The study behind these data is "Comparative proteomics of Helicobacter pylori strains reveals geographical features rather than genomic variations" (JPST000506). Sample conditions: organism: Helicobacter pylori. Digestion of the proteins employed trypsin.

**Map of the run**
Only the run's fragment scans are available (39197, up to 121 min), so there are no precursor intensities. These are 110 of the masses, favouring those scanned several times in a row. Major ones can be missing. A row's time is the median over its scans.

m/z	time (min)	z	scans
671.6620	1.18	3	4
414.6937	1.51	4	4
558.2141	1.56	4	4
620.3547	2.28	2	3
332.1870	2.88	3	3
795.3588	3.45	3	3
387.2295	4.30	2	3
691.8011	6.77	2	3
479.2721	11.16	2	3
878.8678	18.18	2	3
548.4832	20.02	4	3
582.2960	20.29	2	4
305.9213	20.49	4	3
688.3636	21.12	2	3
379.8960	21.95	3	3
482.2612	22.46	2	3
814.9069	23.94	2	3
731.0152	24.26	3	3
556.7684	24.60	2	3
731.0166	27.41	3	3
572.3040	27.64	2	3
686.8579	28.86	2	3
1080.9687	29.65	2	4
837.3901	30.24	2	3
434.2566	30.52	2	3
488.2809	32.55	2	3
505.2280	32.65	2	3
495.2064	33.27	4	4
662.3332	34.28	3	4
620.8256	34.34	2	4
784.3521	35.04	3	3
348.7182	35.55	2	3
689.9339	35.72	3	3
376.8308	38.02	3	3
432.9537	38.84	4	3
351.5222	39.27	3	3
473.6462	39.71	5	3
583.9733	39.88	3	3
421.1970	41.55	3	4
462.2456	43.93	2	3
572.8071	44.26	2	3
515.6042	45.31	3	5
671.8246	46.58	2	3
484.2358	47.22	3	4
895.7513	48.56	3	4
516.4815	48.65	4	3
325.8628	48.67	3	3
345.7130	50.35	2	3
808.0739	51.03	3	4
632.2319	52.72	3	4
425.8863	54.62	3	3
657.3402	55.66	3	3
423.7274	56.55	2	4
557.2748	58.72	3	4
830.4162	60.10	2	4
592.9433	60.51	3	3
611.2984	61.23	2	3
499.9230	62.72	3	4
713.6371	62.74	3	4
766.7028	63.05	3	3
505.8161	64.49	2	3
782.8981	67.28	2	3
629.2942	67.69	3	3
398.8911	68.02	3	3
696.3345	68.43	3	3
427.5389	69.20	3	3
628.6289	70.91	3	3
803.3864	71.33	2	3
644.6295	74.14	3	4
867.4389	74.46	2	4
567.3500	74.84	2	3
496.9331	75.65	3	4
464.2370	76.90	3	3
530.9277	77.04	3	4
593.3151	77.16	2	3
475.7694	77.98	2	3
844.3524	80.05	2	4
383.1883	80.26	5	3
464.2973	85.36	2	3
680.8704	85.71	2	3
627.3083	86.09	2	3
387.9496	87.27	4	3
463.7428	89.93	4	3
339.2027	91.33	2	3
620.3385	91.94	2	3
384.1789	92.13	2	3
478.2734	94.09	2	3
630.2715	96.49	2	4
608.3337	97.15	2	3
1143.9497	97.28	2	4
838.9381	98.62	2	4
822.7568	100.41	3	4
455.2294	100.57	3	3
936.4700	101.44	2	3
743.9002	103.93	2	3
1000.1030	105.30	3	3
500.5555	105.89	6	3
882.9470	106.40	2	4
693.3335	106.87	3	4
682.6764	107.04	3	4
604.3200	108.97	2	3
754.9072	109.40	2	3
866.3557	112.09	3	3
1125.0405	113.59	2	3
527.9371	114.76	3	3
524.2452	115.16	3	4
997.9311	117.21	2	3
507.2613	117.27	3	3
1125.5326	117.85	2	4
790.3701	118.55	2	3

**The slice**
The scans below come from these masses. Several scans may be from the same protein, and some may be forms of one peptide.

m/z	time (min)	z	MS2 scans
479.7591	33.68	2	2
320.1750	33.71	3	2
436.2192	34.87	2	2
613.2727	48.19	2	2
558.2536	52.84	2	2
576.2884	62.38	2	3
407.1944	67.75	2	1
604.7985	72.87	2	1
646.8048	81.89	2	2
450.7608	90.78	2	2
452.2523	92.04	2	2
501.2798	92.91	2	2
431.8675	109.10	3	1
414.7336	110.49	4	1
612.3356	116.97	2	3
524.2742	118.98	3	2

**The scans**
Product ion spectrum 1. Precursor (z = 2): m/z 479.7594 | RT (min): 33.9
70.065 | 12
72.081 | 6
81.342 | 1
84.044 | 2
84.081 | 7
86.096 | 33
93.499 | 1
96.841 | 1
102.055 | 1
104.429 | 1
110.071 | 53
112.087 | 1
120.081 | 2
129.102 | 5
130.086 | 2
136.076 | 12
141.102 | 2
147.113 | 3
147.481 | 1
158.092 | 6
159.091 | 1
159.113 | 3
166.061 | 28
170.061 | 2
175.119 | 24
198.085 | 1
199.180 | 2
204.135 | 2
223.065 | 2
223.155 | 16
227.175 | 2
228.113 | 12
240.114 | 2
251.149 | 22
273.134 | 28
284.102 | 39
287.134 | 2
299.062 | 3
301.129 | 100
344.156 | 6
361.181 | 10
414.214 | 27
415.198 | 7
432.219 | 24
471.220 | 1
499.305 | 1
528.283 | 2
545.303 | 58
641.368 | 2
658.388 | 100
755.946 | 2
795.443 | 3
Possible sequences:
1. YHLIAGER [99%]
From: Probable chromosome-partitioning protein ParB (parB, O25758)
Fragment ions: 84.044 is imm. E-H2O, 86.096 is imm. L/I, 102.055 is imm. E, 110.071 is imm. H, 112.087 is imm. R-NH3, 136.076 is imm. Y, 158.092 is y1-NH3, 175.119 is y1, 199.180 is internal-LI-CO, 223.155 is internal-HL-CO, 227.175 is internal-LI, 251.149 is internal-HL, 273.134 is a2, 287.134 is y2-NH3, 301.129 is b2, 344.156 is y3-NH3, 361.181 is y3, 414.214 is b3, 415.198 is y4-NH3, 432.219 is y4, 545.303 is y5, 658.388 is y6, 795.443 is y7

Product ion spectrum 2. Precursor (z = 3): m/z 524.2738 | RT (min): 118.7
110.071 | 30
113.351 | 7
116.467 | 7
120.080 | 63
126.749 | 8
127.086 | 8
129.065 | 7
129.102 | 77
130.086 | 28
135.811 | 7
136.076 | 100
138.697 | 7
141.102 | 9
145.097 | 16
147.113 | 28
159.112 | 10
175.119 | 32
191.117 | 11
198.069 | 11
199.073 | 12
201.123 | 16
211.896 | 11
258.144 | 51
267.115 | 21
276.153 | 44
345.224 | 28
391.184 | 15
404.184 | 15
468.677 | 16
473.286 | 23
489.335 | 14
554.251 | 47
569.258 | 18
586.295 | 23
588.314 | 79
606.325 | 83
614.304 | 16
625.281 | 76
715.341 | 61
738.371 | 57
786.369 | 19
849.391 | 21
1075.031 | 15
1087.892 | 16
Possible sequences:
1. KQSVYVQLAYDEK [99%]
From: Small ribosomal subunit protein uS8 (rpsH, P66621)
Fragment ions: 120.080 is b2-H2O^2, 129.102 is y1-H2O, 130.086 is y1-NH3, 136.076 is imm. Y, 147.113 is y1, 258.144 is y2-H2O, 276.153 is y2, 391.184 is y3, 554.251 is y4, 588.314 is b5-H2O, 606.325 is b5, 625.281 is y5, 738.371 is y6, 849.391 is y7-NH3

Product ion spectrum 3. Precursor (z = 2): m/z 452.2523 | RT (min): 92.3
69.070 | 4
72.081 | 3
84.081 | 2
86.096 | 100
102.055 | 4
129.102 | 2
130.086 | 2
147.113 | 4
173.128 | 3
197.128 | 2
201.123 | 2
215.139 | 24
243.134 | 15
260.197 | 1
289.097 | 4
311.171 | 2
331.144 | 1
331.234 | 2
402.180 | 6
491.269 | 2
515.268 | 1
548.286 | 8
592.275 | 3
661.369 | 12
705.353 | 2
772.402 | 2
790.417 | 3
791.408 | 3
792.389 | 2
Possible sequences:
1. IEIGC(+57.02)AIK [99%]
From: Cell shape-determining protein MreB (mreB, A0A2A6WC03)
Fragment ions: 84.081 is imm. K-NH3, 86.096 is imm. L/I, 102.055 is imm. E, 129.102 is y1-H2O, 130.086 is y1-NH3, 147.113 is y1, 215.139 is a2, 243.134 is b2, 260.197 is y2, 289.097 is internal-GC(+57.02)A, 331.144 is internal-IGC(+57.02), 331.234 is y3, 402.180 is internal-IGC(+57.02)A, 491.269 is y4, 548.286 is y5, 661.369 is y6, 772.402 is y7-H2O, 790.417 is y7

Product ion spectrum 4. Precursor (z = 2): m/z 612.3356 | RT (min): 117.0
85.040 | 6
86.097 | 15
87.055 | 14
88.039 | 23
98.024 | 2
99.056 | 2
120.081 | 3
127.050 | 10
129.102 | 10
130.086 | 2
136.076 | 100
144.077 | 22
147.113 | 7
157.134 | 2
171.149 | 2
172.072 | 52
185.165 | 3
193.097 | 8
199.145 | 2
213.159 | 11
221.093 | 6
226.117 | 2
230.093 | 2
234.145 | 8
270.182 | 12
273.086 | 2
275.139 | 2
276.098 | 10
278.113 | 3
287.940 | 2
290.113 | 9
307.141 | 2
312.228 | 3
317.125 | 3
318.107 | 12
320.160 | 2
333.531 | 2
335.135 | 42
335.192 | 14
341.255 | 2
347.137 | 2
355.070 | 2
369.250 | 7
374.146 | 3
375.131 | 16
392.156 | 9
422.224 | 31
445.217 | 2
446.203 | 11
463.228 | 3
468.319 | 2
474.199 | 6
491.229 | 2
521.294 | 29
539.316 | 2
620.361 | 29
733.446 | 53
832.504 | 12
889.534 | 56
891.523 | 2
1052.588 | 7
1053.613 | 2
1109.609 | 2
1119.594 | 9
Possible sequences:
1. NGYGVIVVSTSK [99%]
From: Small ribosomal subunit protein uS8 (rpsH, P66621)
Fragment ions: 86.097 is imm. L/I, 87.055 is a1, 129.102 is y1-H2O, 130.086 is y1-NH3, 136.076 is imm. Y, 144.077 is a2, 147.113 is y1, 171.149 is internal-VV-CO, 172.072 is b2, 185.165 is internal-VI-CO, 193.097 is internal-GY-CO, 199.145 is internal-VV, 213.159 is internal-VI, 221.093 is internal-GY, 234.145 is y2, 270.182 is internal-GVI, 278.113 is internal-GYG, 307.141 is a3, 312.228 is internal-VIV, 317.125 is b3-H2O, 318.107 is b3-NH3, 320.160 is internal-YGV, 335.135 is b3, 335.192 is y3, 369.250 is internal-GVIV, 374.146 is b4-H2O, 375.131 is b4-NH3, 392.156 is b4, 422.224 is y4, 463.228 is a5, 474.199 is b5-NH3, 491.229 is b5, 521.294 is y5, 620.361 is y6, 733.446 is y7, 889.534 is y9, 1052.588 is y10

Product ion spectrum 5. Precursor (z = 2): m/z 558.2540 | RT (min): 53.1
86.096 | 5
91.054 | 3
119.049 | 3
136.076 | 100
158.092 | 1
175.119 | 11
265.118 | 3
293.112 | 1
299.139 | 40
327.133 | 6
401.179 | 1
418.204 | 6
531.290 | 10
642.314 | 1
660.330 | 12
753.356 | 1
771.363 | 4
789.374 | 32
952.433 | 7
Possible sequences:
1. YYEEIQDR [99%]
From: Uncharacterized protein (DD751_05510, A0A496H341)
Fragment ions: 86.096 is imm. L/I, 136.076 is imm. Y, 158.092 is y1-NH3, 175.119 is y1, 265.118 is internal-YE-CO, 293.112 is internal-YE, 299.139 is a2, 327.133 is b2, 401.179 is y3-NH3, 418.204 is y3, 531.290 is y4, 642.314 is y5-H2O, 660.330 is y5, 771.363 is y6-H2O, 789.374 is y6, 952.433 is y7

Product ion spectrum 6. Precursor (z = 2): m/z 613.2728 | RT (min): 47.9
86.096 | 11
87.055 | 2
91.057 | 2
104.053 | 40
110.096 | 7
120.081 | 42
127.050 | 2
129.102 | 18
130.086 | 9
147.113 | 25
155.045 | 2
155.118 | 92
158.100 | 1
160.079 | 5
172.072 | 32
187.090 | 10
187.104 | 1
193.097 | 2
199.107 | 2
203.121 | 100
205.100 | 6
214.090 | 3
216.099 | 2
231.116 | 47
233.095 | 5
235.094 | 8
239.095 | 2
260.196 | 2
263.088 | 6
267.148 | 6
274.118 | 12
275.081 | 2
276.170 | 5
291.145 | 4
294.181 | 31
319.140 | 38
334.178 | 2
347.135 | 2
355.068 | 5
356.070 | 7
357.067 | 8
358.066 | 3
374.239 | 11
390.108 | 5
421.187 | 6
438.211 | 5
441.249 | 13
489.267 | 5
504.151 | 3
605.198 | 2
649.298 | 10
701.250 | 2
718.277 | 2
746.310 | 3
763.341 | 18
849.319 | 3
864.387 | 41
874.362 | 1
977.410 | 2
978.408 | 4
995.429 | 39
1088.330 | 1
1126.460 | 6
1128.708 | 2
Possible sequences:
1. VMMTNC(+57.02)DNLK [50%]
2. VMMTNC(+57.02)DNIK [50%]
These differ only by I and L, which have the same mass.
From: Uncharacterized protein (DD751_05510, A0A496H341)
Fragment ions (best match): 86.096 is imm. L/I, 87.055 is imm. N, 104.053 is imm. M, 129.102 is y1-H2O, 130.086 is y1-NH3, 147.113 is y1, 203.121 is a2, 205.100 is internal-MT-CO, 216.099 is internal-TN, 231.116 is b2, 233.095 is internal-MT, 235.094 is internal-MM-CO, 260.196 is y2, 263.088 is internal-MM, 275.081 is internal-NC(+57.02), 374.239 is y3, 390.108 is internal-NC(+57.02)D, 489.267 is y4, 504.151 is internal-NC(+57.02)DN, 649.298 is y5, 746.310 is y6-NH3, 763.341 is y6, 864.387 is y7, 977.410 is y8-H2O, 978.408 is y8-NH3, 995.429 is y8, 1126.460 is y9

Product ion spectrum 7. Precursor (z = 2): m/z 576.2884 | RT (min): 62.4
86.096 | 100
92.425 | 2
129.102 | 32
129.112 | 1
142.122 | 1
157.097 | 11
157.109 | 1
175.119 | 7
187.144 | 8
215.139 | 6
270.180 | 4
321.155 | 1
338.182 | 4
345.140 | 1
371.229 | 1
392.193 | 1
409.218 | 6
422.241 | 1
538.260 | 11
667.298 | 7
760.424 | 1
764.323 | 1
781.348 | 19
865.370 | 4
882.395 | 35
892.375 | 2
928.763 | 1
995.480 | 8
Possible sequences:
1. GVITNEEAYR [99%]
From: Small ribosomal subunit protein uS8 (rpsH, P66621)
Fragment ions: 86.096 is imm. L/I, 129.102 is a2, 129.112 is imm. R, 157.097 is b2, 157.109 is y1-H2O, 175.119 is y1, 187.144 is internal-IT-CO, 215.139 is internal-IT, 270.180 is b3, 321.155 is y2-NH3, 338.182 is y2, 345.140 is internal-TNE, 371.229 is b4, 392.193 is y3-NH3, 409.218 is y3, 538.260 is y4, 667.298 is y5, 764.323 is y6-NH3, 781.348 is y6, 865.370 is y7-NH3, 882.395 is y7, 995.480 is y8

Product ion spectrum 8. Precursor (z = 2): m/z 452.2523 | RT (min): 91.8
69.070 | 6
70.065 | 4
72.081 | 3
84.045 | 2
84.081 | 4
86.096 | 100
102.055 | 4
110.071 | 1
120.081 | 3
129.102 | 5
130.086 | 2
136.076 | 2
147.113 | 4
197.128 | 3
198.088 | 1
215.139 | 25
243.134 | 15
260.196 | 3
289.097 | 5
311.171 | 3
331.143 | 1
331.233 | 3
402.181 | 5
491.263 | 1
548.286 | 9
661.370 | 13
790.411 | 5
The same precursor as scan 3. Shared peaks include that scan's b2, y1, y2, y3, y4, y5, y6 and y7.
Possible sequences:
1. IEIGC(+57.02)AIK [99%]
From: Cell shape-determining protein MreB (mreB, A0A2A6WC03)
Fragment ions: 84.045 is imm. E-H2O, 84.081 is imm. K-NH3, 86.096 is imm. L/I, 102.055 is imm. E, 129.102 is y1-H2O, 130.086 is y1-NH3, 147.113 is y1, 215.139 is a2, 243.134 is b2, 260.196 is y2, 289.097 is internal-GC(+57.02)A, 331.143 is internal-IGC(+57.02), 331.233 is y3, 402.181 is internal-IGC(+57.02)A, 491.263 is y4, 548.286 is y5, 661.370 is y6, 790.411 is y7

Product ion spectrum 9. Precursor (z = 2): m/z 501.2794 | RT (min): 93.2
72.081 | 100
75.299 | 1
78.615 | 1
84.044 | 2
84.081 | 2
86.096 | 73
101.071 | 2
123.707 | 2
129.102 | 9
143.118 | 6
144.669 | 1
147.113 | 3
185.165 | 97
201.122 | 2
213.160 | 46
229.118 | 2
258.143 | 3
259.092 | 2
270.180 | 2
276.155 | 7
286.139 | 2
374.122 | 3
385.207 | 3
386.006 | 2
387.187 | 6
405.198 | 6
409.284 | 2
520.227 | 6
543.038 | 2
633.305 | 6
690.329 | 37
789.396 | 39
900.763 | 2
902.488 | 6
Possible sequences:
1. VLVGLDEEK [99%]
From: a variant or close relative of Probable chromosome-partitioning protein ParB (parB, O25758)
Fragment ions: 72.081 is imm. V, 84.044 is imm. E-H2O, 84.081 is imm. K-NH3, 86.096 is imm. L/I, 129.102 is y1-H2O, 147.113 is y1, 185.165 is a2, 201.122 is internal-LD-CO, 213.160 is b2, 229.118 is internal-LD, 258.143 is y2-H2O, 259.092 is internal-EE, 270.180 is internal-LVG, 276.155 is y2, 286.139 is internal-GLD, 374.122 is internal-DEE, 385.207 is internal-VGLD, 387.187 is y3-H2O, 405.198 is y3, 520.227 is y4, 633.305 is y5, 690.329 is y6, 789.396 is y7, 902.488 is y8

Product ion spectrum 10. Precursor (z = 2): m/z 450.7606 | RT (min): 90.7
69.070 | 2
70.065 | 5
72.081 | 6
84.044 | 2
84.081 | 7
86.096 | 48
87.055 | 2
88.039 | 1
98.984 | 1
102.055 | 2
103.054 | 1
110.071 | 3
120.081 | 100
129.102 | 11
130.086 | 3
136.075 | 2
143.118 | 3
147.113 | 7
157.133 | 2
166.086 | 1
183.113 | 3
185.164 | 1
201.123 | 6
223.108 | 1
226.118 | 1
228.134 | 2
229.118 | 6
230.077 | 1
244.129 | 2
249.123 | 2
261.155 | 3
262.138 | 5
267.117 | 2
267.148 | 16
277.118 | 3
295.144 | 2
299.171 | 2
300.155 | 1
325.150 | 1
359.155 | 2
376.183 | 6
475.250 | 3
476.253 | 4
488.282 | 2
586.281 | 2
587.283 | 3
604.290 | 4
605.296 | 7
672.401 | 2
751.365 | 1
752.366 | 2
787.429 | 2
Possible sequences:
1. IDALNLNK [99%]
From: Lipopolysaccharide heptosyltransferase 1 (waaC, A0AAC8SAZ0)
Fragment ions: 84.081 is imm. K-NH3, 86.096 is imm. L/I, 87.055 is imm. N, 88.039 is imm. D, 129.102 is y1-H2O, 130.086 is y1-NH3, 147.113 is y1, 201.123 is a2, 229.118 is b2, 244.129 is y2-NH3, 261.155 is y2, 299.171 is internal-ALN, 300.155 is b3, 488.282 is y4, 672.401 is y6, 787.429 is y7

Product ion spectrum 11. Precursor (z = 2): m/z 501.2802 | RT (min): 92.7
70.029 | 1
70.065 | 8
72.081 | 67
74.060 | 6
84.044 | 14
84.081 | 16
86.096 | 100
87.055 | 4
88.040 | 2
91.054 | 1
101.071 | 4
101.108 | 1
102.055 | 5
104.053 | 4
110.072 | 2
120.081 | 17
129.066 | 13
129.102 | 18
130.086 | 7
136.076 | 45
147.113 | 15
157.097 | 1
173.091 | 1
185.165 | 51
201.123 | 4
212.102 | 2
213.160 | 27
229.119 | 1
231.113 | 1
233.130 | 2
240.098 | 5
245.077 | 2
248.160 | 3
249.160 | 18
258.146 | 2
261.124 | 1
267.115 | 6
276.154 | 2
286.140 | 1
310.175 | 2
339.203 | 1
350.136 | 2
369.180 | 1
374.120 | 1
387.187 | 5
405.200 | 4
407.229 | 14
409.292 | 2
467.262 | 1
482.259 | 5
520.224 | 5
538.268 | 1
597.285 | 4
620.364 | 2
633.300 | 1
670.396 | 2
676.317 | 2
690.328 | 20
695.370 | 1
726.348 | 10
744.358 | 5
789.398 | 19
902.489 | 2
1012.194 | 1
Same precursor as scan 9. Shared peaks include scan 9's y1, y2, y3, y4, y5, y6, y7 and y8.
Possible sequences:
1. VLVGLDEEK [99%]
From: a variant or close relative of Probable chromosome-partitioning protein ParB (parB, O25758)
Fragment ions: 72.081 is imm. V, 84.044 is imm. E-H2O, 84.081 is imm. K-NH3, 86.096 is imm. L/I, 88.040 is imm. D, 101.108 is imm. K, 102.055 is imm. E, 129.102 is y1-H2O, 130.086 is y1-NH3, 147.113 is y1, 157.097 is internal-VG, 185.165 is a2, 201.123 is internal-LD-CO, 213.160 is b2, 229.119 is internal-LD, 245.077 is internal-DE, 258.146 is y2-H2O, 276.154 is y2, 286.140 is internal-GLD, 374.120 is internal-DEE, 387.187 is y3-H2O, 405.200 is y3, 520.224 is y4, 633.300 is y5, 690.328 is y6, 789.398 is y7, 902.489 is y8

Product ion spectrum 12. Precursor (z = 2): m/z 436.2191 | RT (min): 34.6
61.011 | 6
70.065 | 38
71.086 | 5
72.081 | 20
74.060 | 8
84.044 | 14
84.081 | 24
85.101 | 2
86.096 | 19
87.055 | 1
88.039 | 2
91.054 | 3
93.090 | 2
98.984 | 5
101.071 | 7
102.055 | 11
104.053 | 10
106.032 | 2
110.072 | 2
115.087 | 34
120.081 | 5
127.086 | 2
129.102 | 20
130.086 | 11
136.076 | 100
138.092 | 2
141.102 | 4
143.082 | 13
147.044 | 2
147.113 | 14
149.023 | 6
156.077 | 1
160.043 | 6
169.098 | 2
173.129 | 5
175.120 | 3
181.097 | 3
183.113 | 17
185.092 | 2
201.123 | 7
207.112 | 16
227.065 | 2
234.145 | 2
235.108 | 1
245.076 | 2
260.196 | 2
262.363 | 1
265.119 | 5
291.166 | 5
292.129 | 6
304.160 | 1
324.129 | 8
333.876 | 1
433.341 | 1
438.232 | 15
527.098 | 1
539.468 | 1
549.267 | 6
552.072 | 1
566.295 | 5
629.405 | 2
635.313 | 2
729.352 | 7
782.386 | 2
Possible sequences:
1. AAYQFGSK [99%]
From: Uncharacterized protein (DD751_05510, A0A496H341)
Fragment ions: 84.044 is imm. Q-NH3, 84.081 is imm. K-NH3, 101.071 is imm. Q, 115.087 is a2, 120.081 is imm. F, 129.102 is y1-H2O, 130.086 is y1-NH3, 136.076 is imm. Y, 143.082 is b2, 147.113 is y1, 207.112 is internal-AY-CO, 234.145 is y2, 235.108 is internal-AY, 291.166 is y3, 292.129 is internal-YQ, 438.232 is y4, 549.267 is y5-NH3, 566.295 is y5, 729.352 is y6, 782.386 is y7-H2O

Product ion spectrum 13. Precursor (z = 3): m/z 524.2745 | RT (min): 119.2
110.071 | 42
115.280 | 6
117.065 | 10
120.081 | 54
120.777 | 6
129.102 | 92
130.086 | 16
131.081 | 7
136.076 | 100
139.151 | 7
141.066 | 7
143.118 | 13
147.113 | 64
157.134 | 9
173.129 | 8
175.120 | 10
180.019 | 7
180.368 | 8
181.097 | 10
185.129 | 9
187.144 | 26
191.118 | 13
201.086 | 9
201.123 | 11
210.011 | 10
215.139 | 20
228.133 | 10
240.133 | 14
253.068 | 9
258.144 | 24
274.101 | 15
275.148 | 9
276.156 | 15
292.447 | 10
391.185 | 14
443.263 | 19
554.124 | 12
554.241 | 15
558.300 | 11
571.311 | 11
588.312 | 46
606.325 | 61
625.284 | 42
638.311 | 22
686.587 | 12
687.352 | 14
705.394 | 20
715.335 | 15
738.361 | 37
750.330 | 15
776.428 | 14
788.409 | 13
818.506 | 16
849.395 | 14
Same precursor as scan 2. The peaks in common include scan 2's b5, y1, y2, y3, y4, y5 and y6.
Possible sequences:
1. KQSVYVQLAYDEK [99%]
From: Small ribosomal subunit protein uS8 (rpsH, P66621)
Fragment ions: 120.081 is b2-H2O^2, 129.102 is y1-H2O, 130.086 is y1-NH3, 136.076 is imm. Y, 147.113 is y1, 157.134 is internal-LA-CO, 185.129 is internal-LA, 228.133 is internal-VQ, 240.133 is b2-NH3, 258.144 is y2-H2O, 276.156 is y2, 391.185 is y3, 443.263 is b4, 554.241 is y4, 588.312 is b5-H2O, 606.325 is b5, 625.284 is y5, 705.394 is b6, 738.361 is y6, 849.395 is y7-NH3

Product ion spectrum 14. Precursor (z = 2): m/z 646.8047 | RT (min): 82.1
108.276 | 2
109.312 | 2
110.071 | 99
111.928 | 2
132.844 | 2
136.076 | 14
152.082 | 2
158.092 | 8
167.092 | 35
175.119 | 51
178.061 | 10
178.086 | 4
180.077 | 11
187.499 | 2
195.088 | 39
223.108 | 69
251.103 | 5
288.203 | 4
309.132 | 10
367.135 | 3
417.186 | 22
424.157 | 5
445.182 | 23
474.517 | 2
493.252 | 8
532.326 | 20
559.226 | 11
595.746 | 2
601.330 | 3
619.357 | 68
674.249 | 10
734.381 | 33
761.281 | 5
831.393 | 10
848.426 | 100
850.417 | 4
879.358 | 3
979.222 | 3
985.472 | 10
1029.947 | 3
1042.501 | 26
Possible sequences:
1. SYGHNDSPFLR [99%]
From: Uncharacterized protein (DD751_05510, A0A496H341)
Fragment ions: 110.071 is imm. H, 136.076 is imm. Y, 158.092 is y1-NH3, 167.092 is internal-GH-CO, 175.119 is y1, 195.088 is internal-GH, 223.108 is a2, 251.103 is b2, 288.203 is y2, 309.132 is internal-GHN, 367.135 is internal-HND, 417.186 is a4, 424.157 is internal-GHND, 445.182 is b4, 493.252 is y8^2, 532.326 is y4, 559.226 is b5, 619.357 is y5, 674.249 is b6, 734.381 is y6, 761.281 is b7, 831.393 is y7-NH3, 848.426 is y7, 985.472 is y8, 1042.501 is y9

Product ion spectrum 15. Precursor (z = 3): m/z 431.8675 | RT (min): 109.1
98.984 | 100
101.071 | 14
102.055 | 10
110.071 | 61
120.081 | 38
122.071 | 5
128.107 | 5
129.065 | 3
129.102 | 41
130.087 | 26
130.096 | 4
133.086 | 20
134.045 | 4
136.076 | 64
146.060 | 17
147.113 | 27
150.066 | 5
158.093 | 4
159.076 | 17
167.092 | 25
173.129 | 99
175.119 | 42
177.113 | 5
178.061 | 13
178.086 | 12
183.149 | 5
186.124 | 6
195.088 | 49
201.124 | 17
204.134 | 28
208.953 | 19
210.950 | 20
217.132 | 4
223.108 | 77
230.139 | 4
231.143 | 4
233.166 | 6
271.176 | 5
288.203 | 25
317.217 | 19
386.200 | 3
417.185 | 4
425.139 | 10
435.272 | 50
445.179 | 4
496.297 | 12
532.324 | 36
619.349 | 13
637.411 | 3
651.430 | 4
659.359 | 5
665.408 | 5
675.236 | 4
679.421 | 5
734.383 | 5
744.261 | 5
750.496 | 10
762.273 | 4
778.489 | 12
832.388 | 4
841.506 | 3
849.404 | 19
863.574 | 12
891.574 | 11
Compared with scan 14, this peptide measures about 0.99 Da heavier. Shared peaks include scan 14's b4, y1, y2, y4, y5 and y6. Shifted by that mass: that scan's b6 to 675.236, b7 to 762.273, y7 to 849.404.
Possible sequences:
1. SYGHN(+0.98)DSPFLR [99%]
From: Uncharacterized protein (DD751_05510, A0A496H341)
Fragment ions: 110.071 is imm. H, 120.081 is imm. F, 136.076 is imm. Y, 158.093 is y1-NH3, 175.119 is y1, 223.108 is a2, 271.176 is y2-NH3, 288.203 is y2, 417.185 is a4, 425.139 is internal-GHN(+0.98)D, 435.272 is y3, 445.179 is b4, 532.324 is y4, 619.349 is y5, 675.236 is b6, 734.383 is y6, 744.261 is b7-H2O, 762.273 is b7, 832.388 is y7-NH3, 849.404 is y7

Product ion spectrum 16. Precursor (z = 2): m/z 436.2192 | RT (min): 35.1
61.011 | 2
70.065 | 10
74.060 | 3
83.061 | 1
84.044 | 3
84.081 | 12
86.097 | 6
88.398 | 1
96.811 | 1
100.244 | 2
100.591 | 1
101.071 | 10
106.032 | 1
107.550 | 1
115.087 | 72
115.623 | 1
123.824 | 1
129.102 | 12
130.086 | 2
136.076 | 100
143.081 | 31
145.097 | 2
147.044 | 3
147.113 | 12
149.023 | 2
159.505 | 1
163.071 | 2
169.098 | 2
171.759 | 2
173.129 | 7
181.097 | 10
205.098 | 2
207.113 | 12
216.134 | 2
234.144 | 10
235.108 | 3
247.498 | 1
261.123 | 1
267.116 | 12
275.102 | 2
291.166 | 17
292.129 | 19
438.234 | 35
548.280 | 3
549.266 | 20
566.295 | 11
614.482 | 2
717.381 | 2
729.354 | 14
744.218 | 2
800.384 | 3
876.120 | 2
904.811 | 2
Same precursor as scan 12. The peaks in common include scan 12's b2, y1, y2, y3, y4, y5 and y6.
Possible sequences:
1. AAYQFGSK [99%]
From: Uncharacterized protein (DD751_05510, A0A496H341)
Fragment ions: 84.044 is imm. Q-NH3, 84.081 is imm. K-NH3, 101.071 is imm. Q, 115.087 is a2, 129.102 is y1-H2O, 130.086 is y1-NH3, 136.076 is imm. Y, 143.081 is b2, 147.113 is y1, 205.098 is internal-FG, 207.113 is internal-AY-CO, 216.134 is y2-H2O, 234.144 is y2, 235.108 is internal-AY, 291.166 is y3, 292.129 is internal-YQ, 438.234 is y4, 548.280 is y5-H2O, 549.266 is y5-NH3, 566.295 is y5, 729.354 is y6, 800.384 is y7

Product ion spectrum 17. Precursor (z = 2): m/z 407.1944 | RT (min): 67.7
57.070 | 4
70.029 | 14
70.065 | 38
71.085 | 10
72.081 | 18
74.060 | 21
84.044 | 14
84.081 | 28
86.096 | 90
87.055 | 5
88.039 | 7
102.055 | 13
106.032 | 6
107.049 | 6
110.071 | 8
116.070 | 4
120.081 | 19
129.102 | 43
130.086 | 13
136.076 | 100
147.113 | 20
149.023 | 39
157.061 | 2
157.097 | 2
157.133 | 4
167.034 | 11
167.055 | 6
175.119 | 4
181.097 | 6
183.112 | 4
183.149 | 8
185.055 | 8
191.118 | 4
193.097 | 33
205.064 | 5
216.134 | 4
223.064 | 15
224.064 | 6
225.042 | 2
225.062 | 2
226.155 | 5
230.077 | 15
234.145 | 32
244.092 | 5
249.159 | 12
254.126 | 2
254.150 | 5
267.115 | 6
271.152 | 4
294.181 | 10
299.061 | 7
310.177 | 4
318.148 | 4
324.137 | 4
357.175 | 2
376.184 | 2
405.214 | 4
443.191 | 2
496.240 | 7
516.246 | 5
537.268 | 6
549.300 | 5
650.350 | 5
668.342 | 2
Possible sequences:
1. M(+15.99)GLFDSK [98%]
From: Cell shape-determining protein MreB (mreB, A0A2A6WC03)
Fragment ions: 84.081 is imm. K-NH3, 86.096 is imm. L/I, 88.039 is imm. D, 120.081 is imm. F, 129.102 is y1-H2O, 130.086 is y1-NH3, 147.113 is y1, 205.064 is b2, 216.134 is y2-H2O, 234.145 is y2, 254.150 is b3-CH4SO, 318.148 is b3, 376.184 is internal-LFD, 496.240 is y4, 516.246 is b5-CH4SO

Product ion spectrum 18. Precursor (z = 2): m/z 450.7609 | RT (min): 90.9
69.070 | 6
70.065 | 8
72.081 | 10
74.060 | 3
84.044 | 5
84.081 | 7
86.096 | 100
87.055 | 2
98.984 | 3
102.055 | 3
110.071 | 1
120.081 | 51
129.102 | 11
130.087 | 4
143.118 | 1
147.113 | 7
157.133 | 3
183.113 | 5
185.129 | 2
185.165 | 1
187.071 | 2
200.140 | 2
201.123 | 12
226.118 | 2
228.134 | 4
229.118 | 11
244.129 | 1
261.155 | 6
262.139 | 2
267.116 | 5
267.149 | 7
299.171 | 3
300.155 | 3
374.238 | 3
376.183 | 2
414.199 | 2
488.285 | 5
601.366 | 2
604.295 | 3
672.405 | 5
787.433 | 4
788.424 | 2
The same precursor as scan 10 and at about the same time. Recurring here: that scan's b2, b3, y1, y2, y4, y6 and y7.
Possible sequences:
1. IDALNLNK [99%]
From: Lipopolysaccharide heptosyltransferase 1 (waaC, A0AAC8SAZ0)
Fragment ions: 84.081 is imm. K-NH3, 86.096 is imm. L/I, 87.055 is imm. N, 129.102 is y1-H2O, 130.087 is y1-NH3, 147.113 is y1, 157.133 is internal-AL-CO, 185.129 is internal-AL, 187.071 is internal-DA, 200.140 is internal-LN-CO, 201.123 is a2, 228.134 is internal-LN, 229.118 is b2, 244.129 is y2-NH3, 261.155 is y2, 299.171 is internal-ALN, 300.155 is b3, 374.238 is y3, 414.199 is internal-DALN, 488.285 is y4, 601.366 is y5, 672.405 is y6, 787.433 is y7

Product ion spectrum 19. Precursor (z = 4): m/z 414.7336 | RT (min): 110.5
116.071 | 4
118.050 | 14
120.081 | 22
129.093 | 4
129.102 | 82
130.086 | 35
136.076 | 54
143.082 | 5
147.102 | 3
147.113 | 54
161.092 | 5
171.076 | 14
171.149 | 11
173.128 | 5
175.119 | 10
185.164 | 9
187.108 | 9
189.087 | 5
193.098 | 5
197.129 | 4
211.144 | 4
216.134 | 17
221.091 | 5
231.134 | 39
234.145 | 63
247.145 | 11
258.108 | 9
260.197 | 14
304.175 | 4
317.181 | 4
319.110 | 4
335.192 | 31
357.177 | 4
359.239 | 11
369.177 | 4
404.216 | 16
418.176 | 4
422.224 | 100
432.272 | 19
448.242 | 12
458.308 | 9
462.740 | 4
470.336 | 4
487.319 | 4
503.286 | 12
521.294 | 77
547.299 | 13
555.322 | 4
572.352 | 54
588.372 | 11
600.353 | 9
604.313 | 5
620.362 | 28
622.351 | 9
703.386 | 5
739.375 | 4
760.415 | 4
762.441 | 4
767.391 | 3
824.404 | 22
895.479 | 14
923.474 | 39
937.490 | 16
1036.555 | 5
Compared with scan 4, the neutral mass is about 432.25 Da heavier. Recurring here: that scan's y1, y2, y3, y4, y5 and y6. Shifted by that mass: that scan's b3 to 767.391 (b6 here), b4 to 824.404 (b7 here), b5 to 923.474 (b8 here).
Possible sequences:
1. RFKN(+0.98)GYGVIVVSTSK [98%]
From: Small ribosomal subunit protein uS8 (rpsH, P66621)
Fragment ions: 120.081 is imm. F, 129.102 is y1-H2O, 130.086 is y1-NH3, 136.076 is imm. Y, 147.113 is y1, 161.092 is internal-ST-CO, 171.076 is internal-ST-H2O, 187.108 is internal-VS, 189.087 is internal-ST, 193.098 is internal-GY-CO, 216.134 is y2-H2O, 221.091 is internal-GY, 234.145 is y2, 304.175 is b2, 317.181 is y3-H2O, 335.192 is y3, 404.216 is y4-H2O, 422.224 is y4, 432.272 is b3, 503.286 is y5-H2O, 521.294 is y5, 547.299 is b4, 620.362 is y6, 767.391 is b6, 824.404 is b7, 895.479 is a8, 923.474 is b8, 1036.555 is b9

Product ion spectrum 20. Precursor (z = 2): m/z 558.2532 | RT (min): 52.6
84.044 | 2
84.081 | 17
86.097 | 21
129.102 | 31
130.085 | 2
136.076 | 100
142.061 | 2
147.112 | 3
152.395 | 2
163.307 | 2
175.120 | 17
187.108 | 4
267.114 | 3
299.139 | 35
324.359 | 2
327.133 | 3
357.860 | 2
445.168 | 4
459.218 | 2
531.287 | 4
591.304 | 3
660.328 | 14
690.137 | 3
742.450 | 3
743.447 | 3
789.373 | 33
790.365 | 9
The same precursor as scan 5. The peaks in common include that scan's b2, y1, y4, y5 and y6.
Possible sequences:
1. YYEEIQDR [95%]
From: Uncharacterized protein (DD751_05510, A0A496H341)
Fragment ions: 84.044 is imm. E-H2O, 86.097 is imm. L/I, 136.076 is imm. Y, 175.120 is y1, 299.139 is a2, 327.133 is b2, 531.287 is y4, 660.328 is y5, 789.373 is y6

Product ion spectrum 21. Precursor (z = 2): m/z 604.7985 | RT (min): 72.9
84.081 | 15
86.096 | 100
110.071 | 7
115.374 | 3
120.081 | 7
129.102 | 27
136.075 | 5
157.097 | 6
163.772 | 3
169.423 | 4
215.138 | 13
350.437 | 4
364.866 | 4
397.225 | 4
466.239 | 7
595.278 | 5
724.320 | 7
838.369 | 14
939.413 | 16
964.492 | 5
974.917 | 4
Possible sequences:
1. GVITNEE(+57.02)AYR [25%]
From: Small ribosomal subunit protein uS8 (rpsH, P66621), if the peptide is right
Fragment ions: 86.096 is imm. L/I, 129.102 is a2, 136.075 is imm. Y, 157.097 is b2, 215.138 is internal-IT, 595.278 is y4, 724.320 is y5, 838.369 is y6, 939.413 is y7

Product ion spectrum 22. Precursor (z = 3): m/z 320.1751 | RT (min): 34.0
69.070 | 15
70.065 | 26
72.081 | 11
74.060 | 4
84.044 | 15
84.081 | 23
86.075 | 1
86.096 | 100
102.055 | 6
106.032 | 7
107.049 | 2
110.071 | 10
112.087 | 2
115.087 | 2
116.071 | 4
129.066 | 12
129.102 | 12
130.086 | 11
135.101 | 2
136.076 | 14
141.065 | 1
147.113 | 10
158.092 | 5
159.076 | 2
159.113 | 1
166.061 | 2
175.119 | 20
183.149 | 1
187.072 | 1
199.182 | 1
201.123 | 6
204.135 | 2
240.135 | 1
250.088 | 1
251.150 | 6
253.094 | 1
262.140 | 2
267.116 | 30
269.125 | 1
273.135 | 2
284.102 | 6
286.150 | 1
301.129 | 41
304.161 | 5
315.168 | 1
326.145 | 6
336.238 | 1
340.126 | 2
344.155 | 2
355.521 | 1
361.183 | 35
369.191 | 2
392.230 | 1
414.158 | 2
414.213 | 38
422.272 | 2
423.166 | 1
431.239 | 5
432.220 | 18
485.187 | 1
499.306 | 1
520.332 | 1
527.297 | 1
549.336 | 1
Same neutral mass as scan 1, in a different charge state and at about the same time. The peaks in common include that scan's b2, b3, y1, y3 and y4.
Possible sequences:
1. YHLIAGER [99%]
From: Probable chromosome-partitioning protein ParB (parB, O25758)
Fragment ions: 84.044 is imm. E-H2O, 86.096 is imm. L/I, 102.055 is imm. E, 110.071 is imm. H, 112.087 is imm. R-NH3, 129.066 is internal-AG, 136.076 is imm. Y, 158.092 is y1-NH3, 159.076 is internal-GE-CO, 175.119 is y1, 187.072 is internal-GE, 251.150 is internal-HL, 273.135 is a2, 286.150 is y2-H2O, 301.129 is b2, 304.161 is y2, 344.155 is y3-NH3, 361.183 is y3, 414.213 is b3, 432.220 is y4, 499.306 is a4, 527.297 is b4

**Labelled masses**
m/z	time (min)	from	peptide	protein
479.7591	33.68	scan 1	YHLIAGER	parB
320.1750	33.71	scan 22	YHLIAGER	parB
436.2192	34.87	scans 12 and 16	AAYQFGSK	Uncharacterized protein (A0A496H341)
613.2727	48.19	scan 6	VMMTNC(+57.02)DNLK (I or L uncertain)	Uncharacterized protein (A0A496H341)
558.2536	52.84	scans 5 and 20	YYEEIQDR	Uncharacterized protein (A0A496H341)
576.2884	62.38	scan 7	GVITNEEAYR	rpsH
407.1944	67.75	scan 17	M(+15.99)GLFDSK	mreB
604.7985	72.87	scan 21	GVITNEE(+57.02)AYR (only a guess)	rpsH, if the peptide is right
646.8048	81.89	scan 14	SYGHNDSPFLR	Uncharacterized protein (A0A496H341)
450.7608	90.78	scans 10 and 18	IDALNLNK	waaC
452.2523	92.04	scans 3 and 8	IEIGC(+57.02)AIK	mreB
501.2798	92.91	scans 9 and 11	VLVGLDEEK	a variant or close relative of parB
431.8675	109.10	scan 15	SYGHN(+0.98)DSPFLR	Uncharacterized protein (A0A496H341)
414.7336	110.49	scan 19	RFKN(+0.98)GYGVIVVSTSK	rpsH
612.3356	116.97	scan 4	NGYGVIVVSTSK	rpsH
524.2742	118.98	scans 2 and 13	KQSVYVQLAYDEK	rpsH

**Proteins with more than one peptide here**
- Scans 1, 9, 11 and 22: 2 peptides of Probable chromosome-partitioning protein ParB (parB, O25758) or of its close relatives.
- Scans 2, 4, 7, 13 and 19: 4 peptides of Small ribosomal subunit protein uS8 (rpsH, P66621). These scans cover residues 56-68 and 95-119 of its 131 residues. Scan 21 may belong here too.
- Scans 3, 8 and 17: 2 peptides of Cell shape-determining protein MreB (mreB, A0A2A6WC03). These scans cover residues 44-50 and 221-228 of its 347 residues.
- Scans 5, 6, 12, 14, 15, 16 and 20: 4 peptides of Uncharacterized protein (DD751_05510, A0A496H341). These scans cover residues 55-64, 76-83, 125-135 and 194-201 of its 362 residues.